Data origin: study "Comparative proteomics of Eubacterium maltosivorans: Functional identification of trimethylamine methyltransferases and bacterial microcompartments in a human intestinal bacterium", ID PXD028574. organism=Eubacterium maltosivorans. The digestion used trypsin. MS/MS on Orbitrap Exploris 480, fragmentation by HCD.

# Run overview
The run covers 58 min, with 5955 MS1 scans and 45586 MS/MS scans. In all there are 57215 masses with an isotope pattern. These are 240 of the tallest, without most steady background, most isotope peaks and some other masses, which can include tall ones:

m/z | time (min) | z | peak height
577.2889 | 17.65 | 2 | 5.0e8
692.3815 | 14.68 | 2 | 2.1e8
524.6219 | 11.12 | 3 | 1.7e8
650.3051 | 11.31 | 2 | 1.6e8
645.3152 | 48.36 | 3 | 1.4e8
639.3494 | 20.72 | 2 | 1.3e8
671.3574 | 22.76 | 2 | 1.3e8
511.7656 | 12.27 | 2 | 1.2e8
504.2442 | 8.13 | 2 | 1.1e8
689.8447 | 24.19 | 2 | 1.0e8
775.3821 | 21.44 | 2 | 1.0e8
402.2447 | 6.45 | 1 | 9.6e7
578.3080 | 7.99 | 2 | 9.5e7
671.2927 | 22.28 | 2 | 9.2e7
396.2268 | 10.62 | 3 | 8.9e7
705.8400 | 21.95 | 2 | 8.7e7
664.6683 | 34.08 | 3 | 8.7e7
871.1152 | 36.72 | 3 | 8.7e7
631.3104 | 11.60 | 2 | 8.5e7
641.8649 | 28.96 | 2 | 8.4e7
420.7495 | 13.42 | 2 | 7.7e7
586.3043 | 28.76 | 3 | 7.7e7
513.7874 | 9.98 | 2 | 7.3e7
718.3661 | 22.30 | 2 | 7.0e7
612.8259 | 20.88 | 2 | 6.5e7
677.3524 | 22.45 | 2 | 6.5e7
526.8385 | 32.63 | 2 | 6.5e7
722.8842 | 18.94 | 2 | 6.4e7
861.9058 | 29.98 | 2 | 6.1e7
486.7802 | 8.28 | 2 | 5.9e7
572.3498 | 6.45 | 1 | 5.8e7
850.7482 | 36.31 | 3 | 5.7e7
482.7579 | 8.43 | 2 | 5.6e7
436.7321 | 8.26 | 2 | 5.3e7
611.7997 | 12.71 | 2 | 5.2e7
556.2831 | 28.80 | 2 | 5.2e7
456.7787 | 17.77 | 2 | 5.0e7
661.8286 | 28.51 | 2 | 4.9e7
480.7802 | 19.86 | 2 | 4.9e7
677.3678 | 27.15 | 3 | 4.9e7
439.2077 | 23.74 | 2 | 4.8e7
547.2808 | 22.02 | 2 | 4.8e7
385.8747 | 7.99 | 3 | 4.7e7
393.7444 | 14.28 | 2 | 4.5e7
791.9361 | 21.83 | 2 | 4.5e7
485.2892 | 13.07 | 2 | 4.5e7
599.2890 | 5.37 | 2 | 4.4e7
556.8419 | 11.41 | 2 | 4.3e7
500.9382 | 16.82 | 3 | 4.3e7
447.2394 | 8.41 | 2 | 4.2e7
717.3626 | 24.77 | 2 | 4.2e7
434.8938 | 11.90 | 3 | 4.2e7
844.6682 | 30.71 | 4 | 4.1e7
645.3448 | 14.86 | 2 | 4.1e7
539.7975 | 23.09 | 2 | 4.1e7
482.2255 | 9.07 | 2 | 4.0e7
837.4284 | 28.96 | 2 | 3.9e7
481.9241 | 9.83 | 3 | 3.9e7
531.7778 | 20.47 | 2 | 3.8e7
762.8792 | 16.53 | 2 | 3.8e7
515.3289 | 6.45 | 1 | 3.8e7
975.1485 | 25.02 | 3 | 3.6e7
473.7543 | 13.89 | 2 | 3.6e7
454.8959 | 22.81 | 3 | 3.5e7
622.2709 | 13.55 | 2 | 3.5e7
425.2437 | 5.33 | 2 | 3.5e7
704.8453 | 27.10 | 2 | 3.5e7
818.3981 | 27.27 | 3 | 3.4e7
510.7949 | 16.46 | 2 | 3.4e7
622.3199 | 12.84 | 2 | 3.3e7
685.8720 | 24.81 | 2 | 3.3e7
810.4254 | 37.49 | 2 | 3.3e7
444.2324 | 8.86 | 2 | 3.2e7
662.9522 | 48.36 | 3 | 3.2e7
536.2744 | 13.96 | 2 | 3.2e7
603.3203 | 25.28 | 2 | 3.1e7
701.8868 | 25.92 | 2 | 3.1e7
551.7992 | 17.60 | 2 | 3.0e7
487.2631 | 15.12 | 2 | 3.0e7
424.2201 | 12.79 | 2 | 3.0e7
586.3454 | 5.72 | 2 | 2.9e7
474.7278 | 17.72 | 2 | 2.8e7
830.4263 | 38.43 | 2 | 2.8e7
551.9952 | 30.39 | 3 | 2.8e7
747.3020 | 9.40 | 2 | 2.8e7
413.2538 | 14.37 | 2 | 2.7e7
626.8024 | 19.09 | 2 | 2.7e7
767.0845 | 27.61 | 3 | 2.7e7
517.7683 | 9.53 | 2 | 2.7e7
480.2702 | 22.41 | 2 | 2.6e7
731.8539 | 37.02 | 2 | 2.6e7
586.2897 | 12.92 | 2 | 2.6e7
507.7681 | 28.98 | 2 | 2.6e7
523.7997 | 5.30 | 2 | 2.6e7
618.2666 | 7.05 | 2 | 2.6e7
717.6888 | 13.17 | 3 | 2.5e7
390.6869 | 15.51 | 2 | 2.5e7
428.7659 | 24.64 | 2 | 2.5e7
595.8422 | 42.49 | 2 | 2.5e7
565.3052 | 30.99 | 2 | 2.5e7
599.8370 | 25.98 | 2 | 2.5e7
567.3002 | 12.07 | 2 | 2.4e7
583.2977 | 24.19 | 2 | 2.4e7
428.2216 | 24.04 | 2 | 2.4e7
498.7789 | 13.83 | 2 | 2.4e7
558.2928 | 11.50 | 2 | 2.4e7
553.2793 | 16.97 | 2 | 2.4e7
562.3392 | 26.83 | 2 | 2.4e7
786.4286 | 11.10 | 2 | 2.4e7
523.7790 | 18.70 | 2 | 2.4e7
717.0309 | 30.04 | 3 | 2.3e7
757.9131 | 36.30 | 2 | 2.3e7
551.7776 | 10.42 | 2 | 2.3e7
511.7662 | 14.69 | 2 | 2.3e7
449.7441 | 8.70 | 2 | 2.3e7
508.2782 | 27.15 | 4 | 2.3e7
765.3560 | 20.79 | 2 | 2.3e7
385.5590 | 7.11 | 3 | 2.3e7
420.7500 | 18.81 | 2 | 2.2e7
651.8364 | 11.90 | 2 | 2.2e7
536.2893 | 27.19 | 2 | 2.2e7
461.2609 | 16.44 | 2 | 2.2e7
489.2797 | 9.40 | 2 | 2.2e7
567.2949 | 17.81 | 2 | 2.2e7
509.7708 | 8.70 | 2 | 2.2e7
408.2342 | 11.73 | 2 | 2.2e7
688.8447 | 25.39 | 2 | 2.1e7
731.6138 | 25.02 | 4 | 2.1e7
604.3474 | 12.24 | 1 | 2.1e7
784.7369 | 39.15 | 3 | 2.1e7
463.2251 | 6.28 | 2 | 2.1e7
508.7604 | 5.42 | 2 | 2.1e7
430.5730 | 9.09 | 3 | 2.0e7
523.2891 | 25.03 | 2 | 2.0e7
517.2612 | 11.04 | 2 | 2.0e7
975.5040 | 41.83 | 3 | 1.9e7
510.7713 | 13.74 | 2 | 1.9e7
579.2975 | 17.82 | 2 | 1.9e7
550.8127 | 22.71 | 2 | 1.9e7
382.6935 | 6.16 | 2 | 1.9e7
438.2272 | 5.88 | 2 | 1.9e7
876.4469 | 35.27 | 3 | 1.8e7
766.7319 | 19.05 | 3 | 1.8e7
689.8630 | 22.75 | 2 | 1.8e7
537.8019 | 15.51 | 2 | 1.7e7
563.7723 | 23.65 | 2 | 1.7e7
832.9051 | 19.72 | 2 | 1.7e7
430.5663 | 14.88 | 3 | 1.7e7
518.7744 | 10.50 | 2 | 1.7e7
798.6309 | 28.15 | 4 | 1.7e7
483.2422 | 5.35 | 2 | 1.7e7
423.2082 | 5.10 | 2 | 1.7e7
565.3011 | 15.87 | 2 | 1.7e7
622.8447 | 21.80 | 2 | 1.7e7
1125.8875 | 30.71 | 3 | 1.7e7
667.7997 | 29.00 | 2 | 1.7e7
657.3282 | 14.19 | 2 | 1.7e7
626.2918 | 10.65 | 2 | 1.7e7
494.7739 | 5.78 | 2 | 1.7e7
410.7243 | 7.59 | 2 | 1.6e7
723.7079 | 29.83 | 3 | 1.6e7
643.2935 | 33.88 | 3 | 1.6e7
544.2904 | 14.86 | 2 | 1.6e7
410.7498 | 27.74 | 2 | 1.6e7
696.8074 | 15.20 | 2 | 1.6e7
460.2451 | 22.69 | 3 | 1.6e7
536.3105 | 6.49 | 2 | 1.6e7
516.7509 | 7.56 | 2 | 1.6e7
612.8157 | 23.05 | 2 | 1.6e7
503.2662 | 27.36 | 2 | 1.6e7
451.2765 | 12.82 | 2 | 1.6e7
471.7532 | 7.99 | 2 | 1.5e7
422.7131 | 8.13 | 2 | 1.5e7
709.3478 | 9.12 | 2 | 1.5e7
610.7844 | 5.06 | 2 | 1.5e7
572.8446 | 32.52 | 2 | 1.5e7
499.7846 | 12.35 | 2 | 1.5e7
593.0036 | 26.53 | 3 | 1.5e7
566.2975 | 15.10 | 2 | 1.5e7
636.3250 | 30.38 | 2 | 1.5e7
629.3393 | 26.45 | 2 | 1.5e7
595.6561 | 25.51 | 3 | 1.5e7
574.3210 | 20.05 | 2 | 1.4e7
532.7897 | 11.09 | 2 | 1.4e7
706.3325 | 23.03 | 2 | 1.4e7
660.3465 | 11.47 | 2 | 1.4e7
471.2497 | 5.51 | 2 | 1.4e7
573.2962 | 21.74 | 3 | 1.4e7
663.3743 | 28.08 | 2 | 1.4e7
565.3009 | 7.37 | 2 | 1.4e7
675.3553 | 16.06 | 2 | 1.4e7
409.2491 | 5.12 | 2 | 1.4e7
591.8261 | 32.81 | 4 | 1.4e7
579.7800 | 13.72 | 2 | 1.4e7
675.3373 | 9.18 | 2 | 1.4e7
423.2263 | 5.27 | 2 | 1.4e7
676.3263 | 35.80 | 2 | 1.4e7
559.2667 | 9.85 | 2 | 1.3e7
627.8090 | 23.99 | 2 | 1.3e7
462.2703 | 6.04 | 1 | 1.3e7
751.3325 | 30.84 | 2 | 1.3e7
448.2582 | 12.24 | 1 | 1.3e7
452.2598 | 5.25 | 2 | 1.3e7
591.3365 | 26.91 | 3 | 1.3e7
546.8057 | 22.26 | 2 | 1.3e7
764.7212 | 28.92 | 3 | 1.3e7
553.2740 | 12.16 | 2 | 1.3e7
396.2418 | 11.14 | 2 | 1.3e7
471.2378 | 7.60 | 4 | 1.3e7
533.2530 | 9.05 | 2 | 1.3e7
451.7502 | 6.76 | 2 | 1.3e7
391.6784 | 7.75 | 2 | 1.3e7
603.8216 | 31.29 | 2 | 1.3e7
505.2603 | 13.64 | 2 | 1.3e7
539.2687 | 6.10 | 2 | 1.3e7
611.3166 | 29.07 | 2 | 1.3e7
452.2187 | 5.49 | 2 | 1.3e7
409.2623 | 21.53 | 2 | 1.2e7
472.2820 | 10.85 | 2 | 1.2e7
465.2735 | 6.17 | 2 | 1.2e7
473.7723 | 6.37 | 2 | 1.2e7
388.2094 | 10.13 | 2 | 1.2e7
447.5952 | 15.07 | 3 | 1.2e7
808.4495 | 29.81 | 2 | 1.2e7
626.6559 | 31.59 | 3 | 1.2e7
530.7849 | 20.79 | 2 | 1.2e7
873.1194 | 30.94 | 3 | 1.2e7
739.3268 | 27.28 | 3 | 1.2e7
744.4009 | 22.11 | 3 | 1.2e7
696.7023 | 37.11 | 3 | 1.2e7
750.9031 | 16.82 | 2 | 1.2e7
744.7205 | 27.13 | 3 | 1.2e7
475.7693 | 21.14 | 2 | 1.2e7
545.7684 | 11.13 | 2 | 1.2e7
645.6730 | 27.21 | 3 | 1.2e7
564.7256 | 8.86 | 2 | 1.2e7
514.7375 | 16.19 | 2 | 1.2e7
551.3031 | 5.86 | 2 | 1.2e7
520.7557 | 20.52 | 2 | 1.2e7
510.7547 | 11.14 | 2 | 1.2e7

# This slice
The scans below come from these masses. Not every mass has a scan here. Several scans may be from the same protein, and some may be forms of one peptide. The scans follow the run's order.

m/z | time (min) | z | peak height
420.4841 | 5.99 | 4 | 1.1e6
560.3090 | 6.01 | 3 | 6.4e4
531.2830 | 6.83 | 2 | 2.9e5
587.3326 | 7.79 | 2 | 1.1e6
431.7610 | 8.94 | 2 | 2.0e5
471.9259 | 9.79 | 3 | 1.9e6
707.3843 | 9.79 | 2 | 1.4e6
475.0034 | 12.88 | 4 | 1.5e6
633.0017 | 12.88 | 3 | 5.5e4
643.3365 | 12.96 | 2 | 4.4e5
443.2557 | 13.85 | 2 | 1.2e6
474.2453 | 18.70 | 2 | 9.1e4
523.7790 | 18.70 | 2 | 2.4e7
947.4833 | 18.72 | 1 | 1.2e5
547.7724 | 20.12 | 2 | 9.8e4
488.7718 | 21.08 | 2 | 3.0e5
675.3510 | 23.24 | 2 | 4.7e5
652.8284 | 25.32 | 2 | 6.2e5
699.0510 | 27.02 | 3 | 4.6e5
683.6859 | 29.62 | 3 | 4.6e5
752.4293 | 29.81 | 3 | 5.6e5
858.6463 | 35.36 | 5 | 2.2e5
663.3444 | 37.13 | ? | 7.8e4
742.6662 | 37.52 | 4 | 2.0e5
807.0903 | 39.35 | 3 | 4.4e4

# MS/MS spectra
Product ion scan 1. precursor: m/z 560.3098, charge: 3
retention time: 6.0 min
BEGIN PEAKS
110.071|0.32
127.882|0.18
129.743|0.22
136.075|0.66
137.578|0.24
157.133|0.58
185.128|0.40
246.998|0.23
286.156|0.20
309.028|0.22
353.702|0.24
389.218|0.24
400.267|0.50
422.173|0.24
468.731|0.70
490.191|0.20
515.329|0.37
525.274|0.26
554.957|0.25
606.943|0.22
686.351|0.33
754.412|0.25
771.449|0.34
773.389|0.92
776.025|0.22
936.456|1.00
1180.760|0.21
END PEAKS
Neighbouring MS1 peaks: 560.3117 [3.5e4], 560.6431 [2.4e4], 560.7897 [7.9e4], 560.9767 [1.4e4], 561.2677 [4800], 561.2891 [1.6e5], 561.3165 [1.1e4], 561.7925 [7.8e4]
Match: HKKPSQAMQQGGIIR (very likely)
Source protein: Large ribosomal subunit protein uL24 (rplX, A0A4P9C847)
Labelled peaks:
ion	m/z
immonium H	110.071
b6 2+	353.702
b7 2+	389.218
y5	515.329
y7-NH3	754.412
y7	771.449

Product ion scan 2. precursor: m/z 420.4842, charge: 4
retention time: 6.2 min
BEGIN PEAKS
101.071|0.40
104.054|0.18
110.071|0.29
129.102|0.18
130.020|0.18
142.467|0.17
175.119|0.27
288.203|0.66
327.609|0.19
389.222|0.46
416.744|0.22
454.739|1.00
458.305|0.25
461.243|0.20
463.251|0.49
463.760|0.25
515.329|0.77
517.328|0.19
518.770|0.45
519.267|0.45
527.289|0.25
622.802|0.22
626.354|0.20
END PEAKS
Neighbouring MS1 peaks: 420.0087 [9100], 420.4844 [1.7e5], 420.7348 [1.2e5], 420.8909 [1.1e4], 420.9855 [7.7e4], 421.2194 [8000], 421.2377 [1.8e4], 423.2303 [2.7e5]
Match: HKKPSQAMQQGGIIR (near certain)
Source protein: Large ribosomal subunit protein uL24 (rplX, A0A4P9C847)
Labelled peaks:
ion	m/z
immonium Q	101.071
immonium M	104.054
immonium H	110.071
y1	175.119
y2	288.203
b7 2+	389.222
b8 2+	454.739
y4	458.305
y5	515.329
b9 2+	518.770
b9 2+ isotope	519.267
y6-NH3	626.354

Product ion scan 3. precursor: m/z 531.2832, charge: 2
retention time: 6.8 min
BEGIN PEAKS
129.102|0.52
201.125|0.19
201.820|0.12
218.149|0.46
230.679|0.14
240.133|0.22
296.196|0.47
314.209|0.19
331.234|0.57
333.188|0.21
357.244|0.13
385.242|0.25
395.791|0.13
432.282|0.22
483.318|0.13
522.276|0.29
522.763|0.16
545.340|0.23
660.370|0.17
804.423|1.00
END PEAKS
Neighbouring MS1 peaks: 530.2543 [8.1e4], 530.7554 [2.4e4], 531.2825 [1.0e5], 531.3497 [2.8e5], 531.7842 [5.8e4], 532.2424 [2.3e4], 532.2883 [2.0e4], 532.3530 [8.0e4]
Match: EKGSDVLGTR (very likely)
Source protein: Aspartyl/glutamyl-tRNA(Asn/Gln) amidotransferase subunit B (gatB, A0A4P9CBZ1)
Labelled peaks:
ion	m/z
b2-H2O	240.133
y3	333.188
p-H2O 2+	522.276
p-NH3 2+	522.763
y5	545.340
y6	660.370
y8	804.423

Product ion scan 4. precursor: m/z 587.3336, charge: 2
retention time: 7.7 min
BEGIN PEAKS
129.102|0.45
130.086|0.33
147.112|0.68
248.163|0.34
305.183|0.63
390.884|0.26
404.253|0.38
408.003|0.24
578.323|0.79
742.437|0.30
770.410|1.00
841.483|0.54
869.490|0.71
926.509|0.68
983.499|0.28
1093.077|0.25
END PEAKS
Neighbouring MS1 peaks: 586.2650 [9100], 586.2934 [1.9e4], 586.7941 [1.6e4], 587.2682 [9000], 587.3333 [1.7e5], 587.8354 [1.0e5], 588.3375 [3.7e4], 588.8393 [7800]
Match: IRDNASLVGTK (very likely)
Source protein: Glucose-1-phosphate adenylyltransferase subunit GlgD (glgD, A0A4P9C804)
Labelled peaks:
ion	m/z
y1-H2O	129.102
y1-NH3	130.086
y1	147.112
y2	248.163
y3	305.183
y4	404.253
p-H2O 2+	578.323
b7	770.410
b8	869.490
b9	926.509

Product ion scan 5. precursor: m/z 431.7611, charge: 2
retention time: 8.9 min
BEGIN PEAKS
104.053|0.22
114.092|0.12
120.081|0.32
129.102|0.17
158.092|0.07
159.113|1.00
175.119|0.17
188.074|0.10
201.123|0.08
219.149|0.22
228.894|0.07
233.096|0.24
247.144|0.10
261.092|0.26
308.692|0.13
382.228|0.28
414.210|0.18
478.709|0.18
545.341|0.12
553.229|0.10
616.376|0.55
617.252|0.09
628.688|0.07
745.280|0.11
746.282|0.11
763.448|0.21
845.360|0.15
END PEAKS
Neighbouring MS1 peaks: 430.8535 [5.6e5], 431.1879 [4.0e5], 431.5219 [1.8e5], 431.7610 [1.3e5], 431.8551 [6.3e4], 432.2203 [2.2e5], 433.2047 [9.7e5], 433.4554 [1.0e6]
Match: VFAEKIR (very likely)
Source protein: Aspartyl/glutamyl-tRNA(Asn/Gln) amidotransferase subunit B (gatB, A0A4P9CBZ1)
Labelled peaks:
ion	m/z
immonium F	120.081
y1-NH3	158.092
y1	175.119
a2	219.149
b2	247.144
y5 2+	308.692
y6 2+	382.228
y4	545.341
y5	616.376
y6	763.448

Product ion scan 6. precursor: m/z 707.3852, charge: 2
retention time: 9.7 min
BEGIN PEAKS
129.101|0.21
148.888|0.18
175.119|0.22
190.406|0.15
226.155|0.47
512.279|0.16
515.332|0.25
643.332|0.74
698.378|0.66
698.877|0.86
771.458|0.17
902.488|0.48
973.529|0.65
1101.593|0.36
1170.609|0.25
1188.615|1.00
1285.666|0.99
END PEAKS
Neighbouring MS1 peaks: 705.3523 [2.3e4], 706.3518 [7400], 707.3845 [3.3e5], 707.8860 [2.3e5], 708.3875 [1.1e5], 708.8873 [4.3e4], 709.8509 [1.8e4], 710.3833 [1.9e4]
Match: KPSQAMQQGGIIR (near certain)
Source protein: Large ribosomal subunit protein uL24 (rplX, A0A4P9C847)
Labelled peaks:
ion	m/z
y1	175.119
b2	226.155
b5	512.279
y5	515.332
b6	643.332
p-H2O 2+	698.378
p-NH3 2+	698.877
y7	771.458
y8	902.488
y9	973.529
y10	1101.593
y11-H2O	1170.609
y11	1188.615
y12	1285.666

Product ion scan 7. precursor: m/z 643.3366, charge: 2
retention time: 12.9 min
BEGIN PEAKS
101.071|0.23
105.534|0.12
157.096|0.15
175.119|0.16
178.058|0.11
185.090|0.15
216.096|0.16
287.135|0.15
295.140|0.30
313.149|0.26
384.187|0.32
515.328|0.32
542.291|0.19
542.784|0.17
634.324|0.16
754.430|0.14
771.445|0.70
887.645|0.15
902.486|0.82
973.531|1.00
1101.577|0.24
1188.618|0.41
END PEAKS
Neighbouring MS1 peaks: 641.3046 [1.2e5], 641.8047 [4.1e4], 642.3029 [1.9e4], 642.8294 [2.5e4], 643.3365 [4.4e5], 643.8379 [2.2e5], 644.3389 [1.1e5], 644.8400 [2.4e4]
Relative to scan 6, the neutral mass is about 128.10 Da lighter. The peaks in common include that scan's y1, y5, y7, y8, y9, y10 and y11. Shifted by that mass: that scan's b5 to 384.187 (b4 here).
Match: PSQAMQQGGIIR (near certain)
Source protein: Large ribosomal subunit protein uL24 (rplX, A0A4P9C847)
Labelled peaks:
ion	m/z
immonium Q	101.071
a2	157.096
y1	175.119
b2	185.090
internal-SQ	216.096
internal-SQA	287.135
b3-H2O	295.140
b3	313.149
b4	384.187
y5	515.328
y10-NH3 2+	542.784
p-H2O 2+	634.324
y7-NH3	754.430
y7	771.445
y8	902.486
y9	973.531
y10	1101.577
y11	1188.618

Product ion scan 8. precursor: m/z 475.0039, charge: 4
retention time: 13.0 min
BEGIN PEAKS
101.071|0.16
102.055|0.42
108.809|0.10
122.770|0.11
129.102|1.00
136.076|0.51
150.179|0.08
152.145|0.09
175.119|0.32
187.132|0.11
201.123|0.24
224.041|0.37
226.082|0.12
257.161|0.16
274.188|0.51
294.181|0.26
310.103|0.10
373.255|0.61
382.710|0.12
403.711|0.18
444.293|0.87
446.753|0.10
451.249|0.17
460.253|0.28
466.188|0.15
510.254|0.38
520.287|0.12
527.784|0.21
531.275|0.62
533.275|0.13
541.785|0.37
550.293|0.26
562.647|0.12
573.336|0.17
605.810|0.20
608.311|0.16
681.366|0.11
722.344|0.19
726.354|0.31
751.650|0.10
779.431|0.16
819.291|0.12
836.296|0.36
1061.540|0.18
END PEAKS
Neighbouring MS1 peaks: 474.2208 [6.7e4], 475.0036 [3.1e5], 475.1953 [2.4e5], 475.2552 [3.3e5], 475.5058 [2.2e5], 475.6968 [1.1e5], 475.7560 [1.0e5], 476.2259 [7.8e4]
Match: IKDNHPTLYQNEAVVR (near certain)
Source protein: Glucose-1-phosphate adenylyltransferase subunit GlgD (glgD, A0A4P9C804)
Labelled peaks:
ion	m/z
immonium Q	101.071
immonium E	102.055
immonium Y	136.076
y1	175.119
y3 2+	187.132
y2-NH3	257.161
y2	274.188
y3	373.255
b7 2+	403.711
y4	444.293
b8-H2O 2+	451.249
b8 2+	460.253
b9-NH3 2+	533.275
b9 2+	541.785
y5	573.336
b10 2+	605.810
b5	608.311

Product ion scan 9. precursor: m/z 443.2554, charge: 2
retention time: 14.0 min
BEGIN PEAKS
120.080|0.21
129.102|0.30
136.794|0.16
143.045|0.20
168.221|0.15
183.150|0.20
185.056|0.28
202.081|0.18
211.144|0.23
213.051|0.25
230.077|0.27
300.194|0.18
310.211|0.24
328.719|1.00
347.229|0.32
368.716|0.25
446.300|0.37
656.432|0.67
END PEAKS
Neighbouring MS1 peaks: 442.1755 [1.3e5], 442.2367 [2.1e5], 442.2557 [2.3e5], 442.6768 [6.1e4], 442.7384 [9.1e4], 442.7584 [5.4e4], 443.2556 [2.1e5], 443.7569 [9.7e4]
Match: DNPIVLSK (very likely)
Source protein: Glucose-1-phosphate adenylyltransferase subunit GlgD (glgD, A0A4P9C804)
Labelled peaks:
ion	m/z
y1-H2O	129.102
internal-PI-CO	183.150
a2	202.081
internal-PI	211.144
b2-NH3	213.051
b2	230.077
internal-PIV	310.211
y6 2+	328.719
y3	347.229
y4	446.300
y6	656.432

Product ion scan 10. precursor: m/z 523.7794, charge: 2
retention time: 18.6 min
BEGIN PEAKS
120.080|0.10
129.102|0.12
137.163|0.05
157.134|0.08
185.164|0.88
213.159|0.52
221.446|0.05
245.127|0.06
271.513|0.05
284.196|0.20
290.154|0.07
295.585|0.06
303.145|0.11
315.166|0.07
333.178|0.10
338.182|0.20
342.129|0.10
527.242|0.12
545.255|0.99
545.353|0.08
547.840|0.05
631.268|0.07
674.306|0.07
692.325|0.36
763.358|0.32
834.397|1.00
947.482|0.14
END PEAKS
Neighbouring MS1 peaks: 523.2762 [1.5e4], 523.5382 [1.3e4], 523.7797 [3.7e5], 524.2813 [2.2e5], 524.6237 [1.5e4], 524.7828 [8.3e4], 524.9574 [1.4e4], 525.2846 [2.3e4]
Match: VLAAFPDEGK (near certain)
Source protein: Large ribosomal subunit protein uL24 (rplX, A0A4P9C847)
Labelled peaks:
ion	m/z
immonium F	120.080
y1-H2O	129.102
a2	185.164
b2	213.159
internal-FP	245.127
b3	284.196
y3-H2O	315.166
y3	333.178
internal-PDE	342.129
y5-H2O	527.242
y5	545.255
y6	692.325
y7	763.358
y8	834.397
y9	947.482

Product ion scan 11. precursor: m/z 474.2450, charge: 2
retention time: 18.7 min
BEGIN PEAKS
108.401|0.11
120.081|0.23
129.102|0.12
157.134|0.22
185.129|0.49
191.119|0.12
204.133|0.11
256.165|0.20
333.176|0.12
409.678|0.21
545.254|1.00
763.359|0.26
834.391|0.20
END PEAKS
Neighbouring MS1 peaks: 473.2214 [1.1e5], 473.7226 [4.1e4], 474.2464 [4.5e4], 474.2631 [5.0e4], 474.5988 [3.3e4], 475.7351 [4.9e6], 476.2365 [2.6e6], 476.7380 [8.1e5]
Against scan 10, this peptide measures about 99.07 Da lighter. The two peak together, so the shorter may have broken off the longer in the ion source. Shared peaks include that scan's y3, y5, y7 and y8. Shifted by that mass: that scan's b3 to 185.129 (b2 here).
Match: LAAFPDEGK (near certain)
Source protein: Large ribosomal subunit protein uL24 (rplX, A0A4P9C847)
Labelled peaks:
ion	m/z
immonium F	120.081
y1-H2O	129.102
a2	157.134
b2	185.129
y2	204.133
b3	256.165
y3	333.176
y5	545.254
y7	763.359
y8	834.391

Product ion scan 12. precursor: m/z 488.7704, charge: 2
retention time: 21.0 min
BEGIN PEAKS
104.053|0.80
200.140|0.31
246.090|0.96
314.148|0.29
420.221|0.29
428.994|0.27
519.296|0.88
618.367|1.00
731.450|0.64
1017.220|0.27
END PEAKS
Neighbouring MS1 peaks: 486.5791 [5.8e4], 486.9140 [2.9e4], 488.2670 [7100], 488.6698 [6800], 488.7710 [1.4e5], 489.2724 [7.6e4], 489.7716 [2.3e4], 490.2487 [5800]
Match: MNIVVC(pam)VK (likely)
Source protein: Electron transfer flavoprotein small subunit (CPZ25_015215, A0A4P9CAI9), if the peptide is right
Labelled peaks:
ion	m/z
immonium M	104.053
b2	246.090
y3	420.221
y4	519.296
y5	618.367
y6	731.450

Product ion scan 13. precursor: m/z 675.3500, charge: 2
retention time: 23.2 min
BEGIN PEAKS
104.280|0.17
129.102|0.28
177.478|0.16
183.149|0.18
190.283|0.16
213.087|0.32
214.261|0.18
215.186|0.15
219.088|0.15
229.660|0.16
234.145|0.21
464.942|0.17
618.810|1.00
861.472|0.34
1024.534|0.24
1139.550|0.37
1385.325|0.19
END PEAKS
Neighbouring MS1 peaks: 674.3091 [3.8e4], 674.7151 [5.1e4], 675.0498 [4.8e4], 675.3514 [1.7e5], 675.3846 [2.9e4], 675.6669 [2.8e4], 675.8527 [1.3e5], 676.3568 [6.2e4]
Match: LPDYDAGVLTASK (very likely)
Source protein: Aspartyl/glutamyl-tRNA(Asn/Gln) amidotransferase subunit B (gatB, A0A4P9CBZ1)
Labelled peaks:
ion	m/z
y1-H2O	129.102
a2	183.149
internal-PD	213.087
y2	234.145
y12 2+	618.810
y9	861.472
y10	1024.534
y11	1139.550

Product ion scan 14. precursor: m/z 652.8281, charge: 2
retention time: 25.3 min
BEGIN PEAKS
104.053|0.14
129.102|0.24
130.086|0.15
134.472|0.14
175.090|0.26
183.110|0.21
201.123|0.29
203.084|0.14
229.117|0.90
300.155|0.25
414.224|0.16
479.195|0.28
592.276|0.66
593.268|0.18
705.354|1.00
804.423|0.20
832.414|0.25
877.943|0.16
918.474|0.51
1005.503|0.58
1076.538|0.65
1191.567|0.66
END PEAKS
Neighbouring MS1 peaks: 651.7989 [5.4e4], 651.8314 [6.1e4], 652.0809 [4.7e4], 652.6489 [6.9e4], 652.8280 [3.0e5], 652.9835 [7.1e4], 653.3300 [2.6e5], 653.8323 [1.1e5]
Match: IDASNVLLNCDK (near certain)
Source protein: Large ribosomal subunit protein uL24 (rplX, A0A4P9C847)
Labelled peaks:
ion	m/z
y1-H2O	129.102
y1-NH3	130.086
a2	201.123
b2	229.117
b3	300.155
y4	479.195
y5	592.276
y6	705.354
y7	804.423
y8	918.474
y9	1005.503
y10	1076.538
y11	1191.567

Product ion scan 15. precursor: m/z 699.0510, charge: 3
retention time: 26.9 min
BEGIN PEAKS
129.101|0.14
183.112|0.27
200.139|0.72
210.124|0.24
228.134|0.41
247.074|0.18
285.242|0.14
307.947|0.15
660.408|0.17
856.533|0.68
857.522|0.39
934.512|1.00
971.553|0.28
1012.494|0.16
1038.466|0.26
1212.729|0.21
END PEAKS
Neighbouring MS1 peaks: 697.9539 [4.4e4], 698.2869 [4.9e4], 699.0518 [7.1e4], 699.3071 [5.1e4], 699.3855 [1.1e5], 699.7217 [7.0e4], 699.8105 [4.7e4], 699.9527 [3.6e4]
Match: QVPDTNEVKLDPVTGTLIR (very likely)
Source protein: Electron transfer flavoprotein small subunit (CPZ25_015215, A0A4P9CAI9)
Labelled peaks:
ion	m/z
a2	200.139
b2-H2O	210.124
b2	228.134
y6	660.408
y8	856.533
y17 2+	934.512
y9	971.553
y11	1212.729

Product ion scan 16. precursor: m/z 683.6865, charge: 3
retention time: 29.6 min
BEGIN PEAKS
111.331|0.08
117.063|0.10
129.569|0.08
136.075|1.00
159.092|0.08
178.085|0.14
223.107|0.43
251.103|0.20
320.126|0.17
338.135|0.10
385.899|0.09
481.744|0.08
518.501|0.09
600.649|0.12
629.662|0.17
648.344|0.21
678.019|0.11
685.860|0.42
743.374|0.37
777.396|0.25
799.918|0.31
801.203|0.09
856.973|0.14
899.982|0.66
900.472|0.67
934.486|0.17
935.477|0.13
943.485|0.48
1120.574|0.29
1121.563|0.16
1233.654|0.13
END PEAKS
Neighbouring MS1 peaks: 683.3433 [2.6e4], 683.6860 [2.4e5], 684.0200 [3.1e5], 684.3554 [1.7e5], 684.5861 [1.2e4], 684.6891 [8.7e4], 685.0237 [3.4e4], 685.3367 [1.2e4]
Match: YSSLIDHLGTGKEWSLSR (near certain)
Source protein: Glucose-1-phosphate adenylyltransferase subunit GlgD (glgD, A0A4P9C804)
Labelled peaks:
ion	m/z
immonium Y	136.075
immonium W	159.092
a2	223.107
b2	251.103
b3-H2O	320.126
b3	338.135
y5	648.344
p-NH3 3+	678.019
y12 2+	685.860
y13 2+	743.374
y6	777.396
y14 2+	799.918
y16 2+	899.982
y17-H2O 2+	934.486
y17 2+	943.485
y10	1120.574
y11	1233.654

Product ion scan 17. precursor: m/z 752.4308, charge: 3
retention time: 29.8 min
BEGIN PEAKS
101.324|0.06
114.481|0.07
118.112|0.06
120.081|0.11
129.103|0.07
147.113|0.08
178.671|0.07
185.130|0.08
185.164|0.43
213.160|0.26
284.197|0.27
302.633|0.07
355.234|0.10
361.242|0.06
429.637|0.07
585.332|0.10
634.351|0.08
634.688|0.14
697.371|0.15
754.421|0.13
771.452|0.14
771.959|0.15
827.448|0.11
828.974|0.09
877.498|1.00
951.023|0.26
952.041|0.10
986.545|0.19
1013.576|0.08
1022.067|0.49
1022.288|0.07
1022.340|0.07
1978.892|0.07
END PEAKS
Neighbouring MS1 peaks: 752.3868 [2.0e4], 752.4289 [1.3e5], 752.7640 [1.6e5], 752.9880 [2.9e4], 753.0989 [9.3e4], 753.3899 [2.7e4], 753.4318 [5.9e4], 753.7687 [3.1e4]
Match: VLAAFPDEGKVRVEGVNILTK (very likely)
Source protein: Large ribosomal subunit protein uL24 (rplX, A0A4P9C847)
Labelled peaks:
ion	m/z
immonium F	120.081
y1-H2O	129.103
y1	147.113
internal-LA	185.130
a2	185.164
b2	213.160
b3	284.197
b4	355.234
y3	361.242
y14 2+	771.452
y14 2+ isotope	771.959
y15 2+	828.974
y16 2+	877.498
y17 2+	951.023
y18 2+	986.545
y19 2+	1022.067

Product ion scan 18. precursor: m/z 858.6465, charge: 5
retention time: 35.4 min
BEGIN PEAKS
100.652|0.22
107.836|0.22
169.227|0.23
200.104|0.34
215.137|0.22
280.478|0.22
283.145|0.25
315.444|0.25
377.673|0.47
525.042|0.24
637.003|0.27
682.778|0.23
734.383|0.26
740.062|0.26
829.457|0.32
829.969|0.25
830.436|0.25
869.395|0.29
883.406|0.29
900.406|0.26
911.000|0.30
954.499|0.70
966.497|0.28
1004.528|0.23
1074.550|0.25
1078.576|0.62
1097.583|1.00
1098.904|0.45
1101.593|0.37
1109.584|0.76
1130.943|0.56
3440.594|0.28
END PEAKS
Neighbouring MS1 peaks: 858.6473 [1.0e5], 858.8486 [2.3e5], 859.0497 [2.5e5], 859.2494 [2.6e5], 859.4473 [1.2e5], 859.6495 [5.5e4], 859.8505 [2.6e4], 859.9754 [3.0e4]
Match: QAIDGDTAQVGPQIAEHLNIPNVSYAEDIKVEGDSVIVKR (toss-up)
Source protein: Electron transfer flavoprotein small subunit (CPZ25_015215, A0A4P9CAI9), if the peptide is right
Labelled peaks:
ion	m/z
b2	200.104
y20 3+	740.062
y15 2+	829.457
b9	900.406
y16 2+	911.000
y17 2+	954.499
y29 3+	1078.576
y30 3+	1097.583
y20 2+	1109.584

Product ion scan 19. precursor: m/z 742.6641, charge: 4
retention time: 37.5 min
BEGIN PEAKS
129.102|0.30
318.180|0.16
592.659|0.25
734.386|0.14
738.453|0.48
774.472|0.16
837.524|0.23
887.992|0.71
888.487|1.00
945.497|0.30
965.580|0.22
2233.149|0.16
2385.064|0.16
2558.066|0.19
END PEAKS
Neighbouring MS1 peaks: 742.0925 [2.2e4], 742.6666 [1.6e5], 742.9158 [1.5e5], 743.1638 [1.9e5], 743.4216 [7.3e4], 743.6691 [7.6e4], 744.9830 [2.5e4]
Match: ALKPAGTVVQLDPQESADFLLEKLKEK (toss-up)
Source protein: Electron transfer flavoprotein small subunit (CPZ25_015215, A0A4P9CAI9), if the peptide is right
Labelled peaks:
ion	m/z
y1-H2O	129.102
b8	738.453
y6	774.472
b9	837.524
y15 2+	887.992
y15 2+ isotope	888.487
y16 2+	945.497
b10	965.580

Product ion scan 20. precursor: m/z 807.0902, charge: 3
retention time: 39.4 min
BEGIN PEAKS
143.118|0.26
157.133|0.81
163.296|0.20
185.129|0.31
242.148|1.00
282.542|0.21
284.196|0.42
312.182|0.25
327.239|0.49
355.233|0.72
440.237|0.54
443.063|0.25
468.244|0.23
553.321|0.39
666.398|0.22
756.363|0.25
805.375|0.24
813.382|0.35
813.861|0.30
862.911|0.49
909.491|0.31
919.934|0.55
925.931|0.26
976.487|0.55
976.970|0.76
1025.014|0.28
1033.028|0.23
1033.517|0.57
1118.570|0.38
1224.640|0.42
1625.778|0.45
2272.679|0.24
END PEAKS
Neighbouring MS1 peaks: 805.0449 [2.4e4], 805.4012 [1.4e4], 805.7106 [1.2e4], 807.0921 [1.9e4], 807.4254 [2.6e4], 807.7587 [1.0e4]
Match: AIGIILNVDGDNSDLNELLQHR (near certain)
Source protein: Glucose-1-phosphate adenylyltransferase subunit GlgD (glgD, A0A4P9C804)
Labelled peaks:
ion	m/z
a2	157.133
b2	185.129
b3	242.148
internal-IGI	284.196
y2	312.182
a4	327.239
b4	355.233
y3	440.237
y4	553.321
y5	666.398
y14 2+	813.382
y15 2+	862.911
y7	909.491
y16 2+	919.934
y17 2+	976.487
y18 2+	1033.028
y10	1224.640
y14	1625.778

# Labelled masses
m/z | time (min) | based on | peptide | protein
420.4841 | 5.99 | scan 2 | HKKPSQAMQQGGIIR | rplX
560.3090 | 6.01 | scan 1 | HKKPSQAMQQGGIIR | rplX
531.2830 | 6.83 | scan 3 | EKGSDVLGTR | gatB
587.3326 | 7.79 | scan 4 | IRDNASLVGTK | glgD
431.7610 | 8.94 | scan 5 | VFAEKIR | gatB
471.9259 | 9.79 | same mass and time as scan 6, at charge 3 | KPSQAMQQGGIIR | rplX
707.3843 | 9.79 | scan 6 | KPSQAMQQGGIIR | rplX
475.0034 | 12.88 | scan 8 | IKDNHPTLYQNEAVVR | glgD
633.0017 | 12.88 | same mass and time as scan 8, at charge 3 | IKDNHPTLYQNEAVVR | glgD
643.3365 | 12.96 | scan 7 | PSQAMQQGGIIR | rplX
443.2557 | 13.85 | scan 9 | DNPIVLSK | glgD
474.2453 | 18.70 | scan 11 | LAAFPDEGK | rplX
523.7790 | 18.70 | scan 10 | VLAAFPDEGK | rplX
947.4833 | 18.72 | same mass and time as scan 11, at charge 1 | LAAFPDEGK | rplX
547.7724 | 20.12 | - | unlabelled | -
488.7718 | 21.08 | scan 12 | MNIVVC(pam)VK (uncertain) | Electron transfer flavoprotein small subunit (A0A4P9CAI9), if the peptide is right
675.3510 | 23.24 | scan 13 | LPDYDAGVLTASK | gatB
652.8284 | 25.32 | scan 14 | IDASNVLLNCDK | rplX
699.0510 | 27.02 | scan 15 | QVPDTNEVKLDPVTGTLIR | Electron transfer flavoprotein small subunit (A0A4P9CAI9)
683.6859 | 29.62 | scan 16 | YSSLIDHLGTGKEWSLSR | glgD
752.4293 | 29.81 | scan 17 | VLAAFPDEGKVRVEGVNILTK | rplX
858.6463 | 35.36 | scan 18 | QAIDGDTAQVGPQIAEHLNIPNVSYAEDIKVEGDSVIVKR (uncertain) | Electron transfer flavoprotein small subunit (A0A4P9CAI9), if the peptide is right
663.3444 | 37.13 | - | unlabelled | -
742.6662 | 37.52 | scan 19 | ALKPAGTVVQLDPQESADFLLEKLKEK (uncertain) | Electron transfer flavoprotein small subunit (A0A4P9CAI9), if the peptide is right
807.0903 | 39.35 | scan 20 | AIGIILNVDGDNSDLNELLQHR | glgD

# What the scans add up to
- Scans 1, 2, 6, 7, 10, 11, 14 and 17: 7 peptides of Large ribosomal subunit protein uL24 (rplX, A0A4P9C847). These scans cover residues 27-62 and 67-78 of its 108 residues.
- Scans 3, 5 and 13: 3 peptides of Aspartyl/glutamyl-tRNA(Asn/Gln) amidotransferase subunit B (gatB, A0A4P9CBZ1). These scans cover residues 166-172, 200-209 and 310-322 of its 479 residues.
- Scans 4, 8, 9, 16 and 20: 5 peptides of Glucose-1-phosphate adenylyltransferase subunit GlgD (glgD, A0A4P9C804). These scans cover residues 4-25, 62-79, 274-289 and 348-366 of its 370 residues.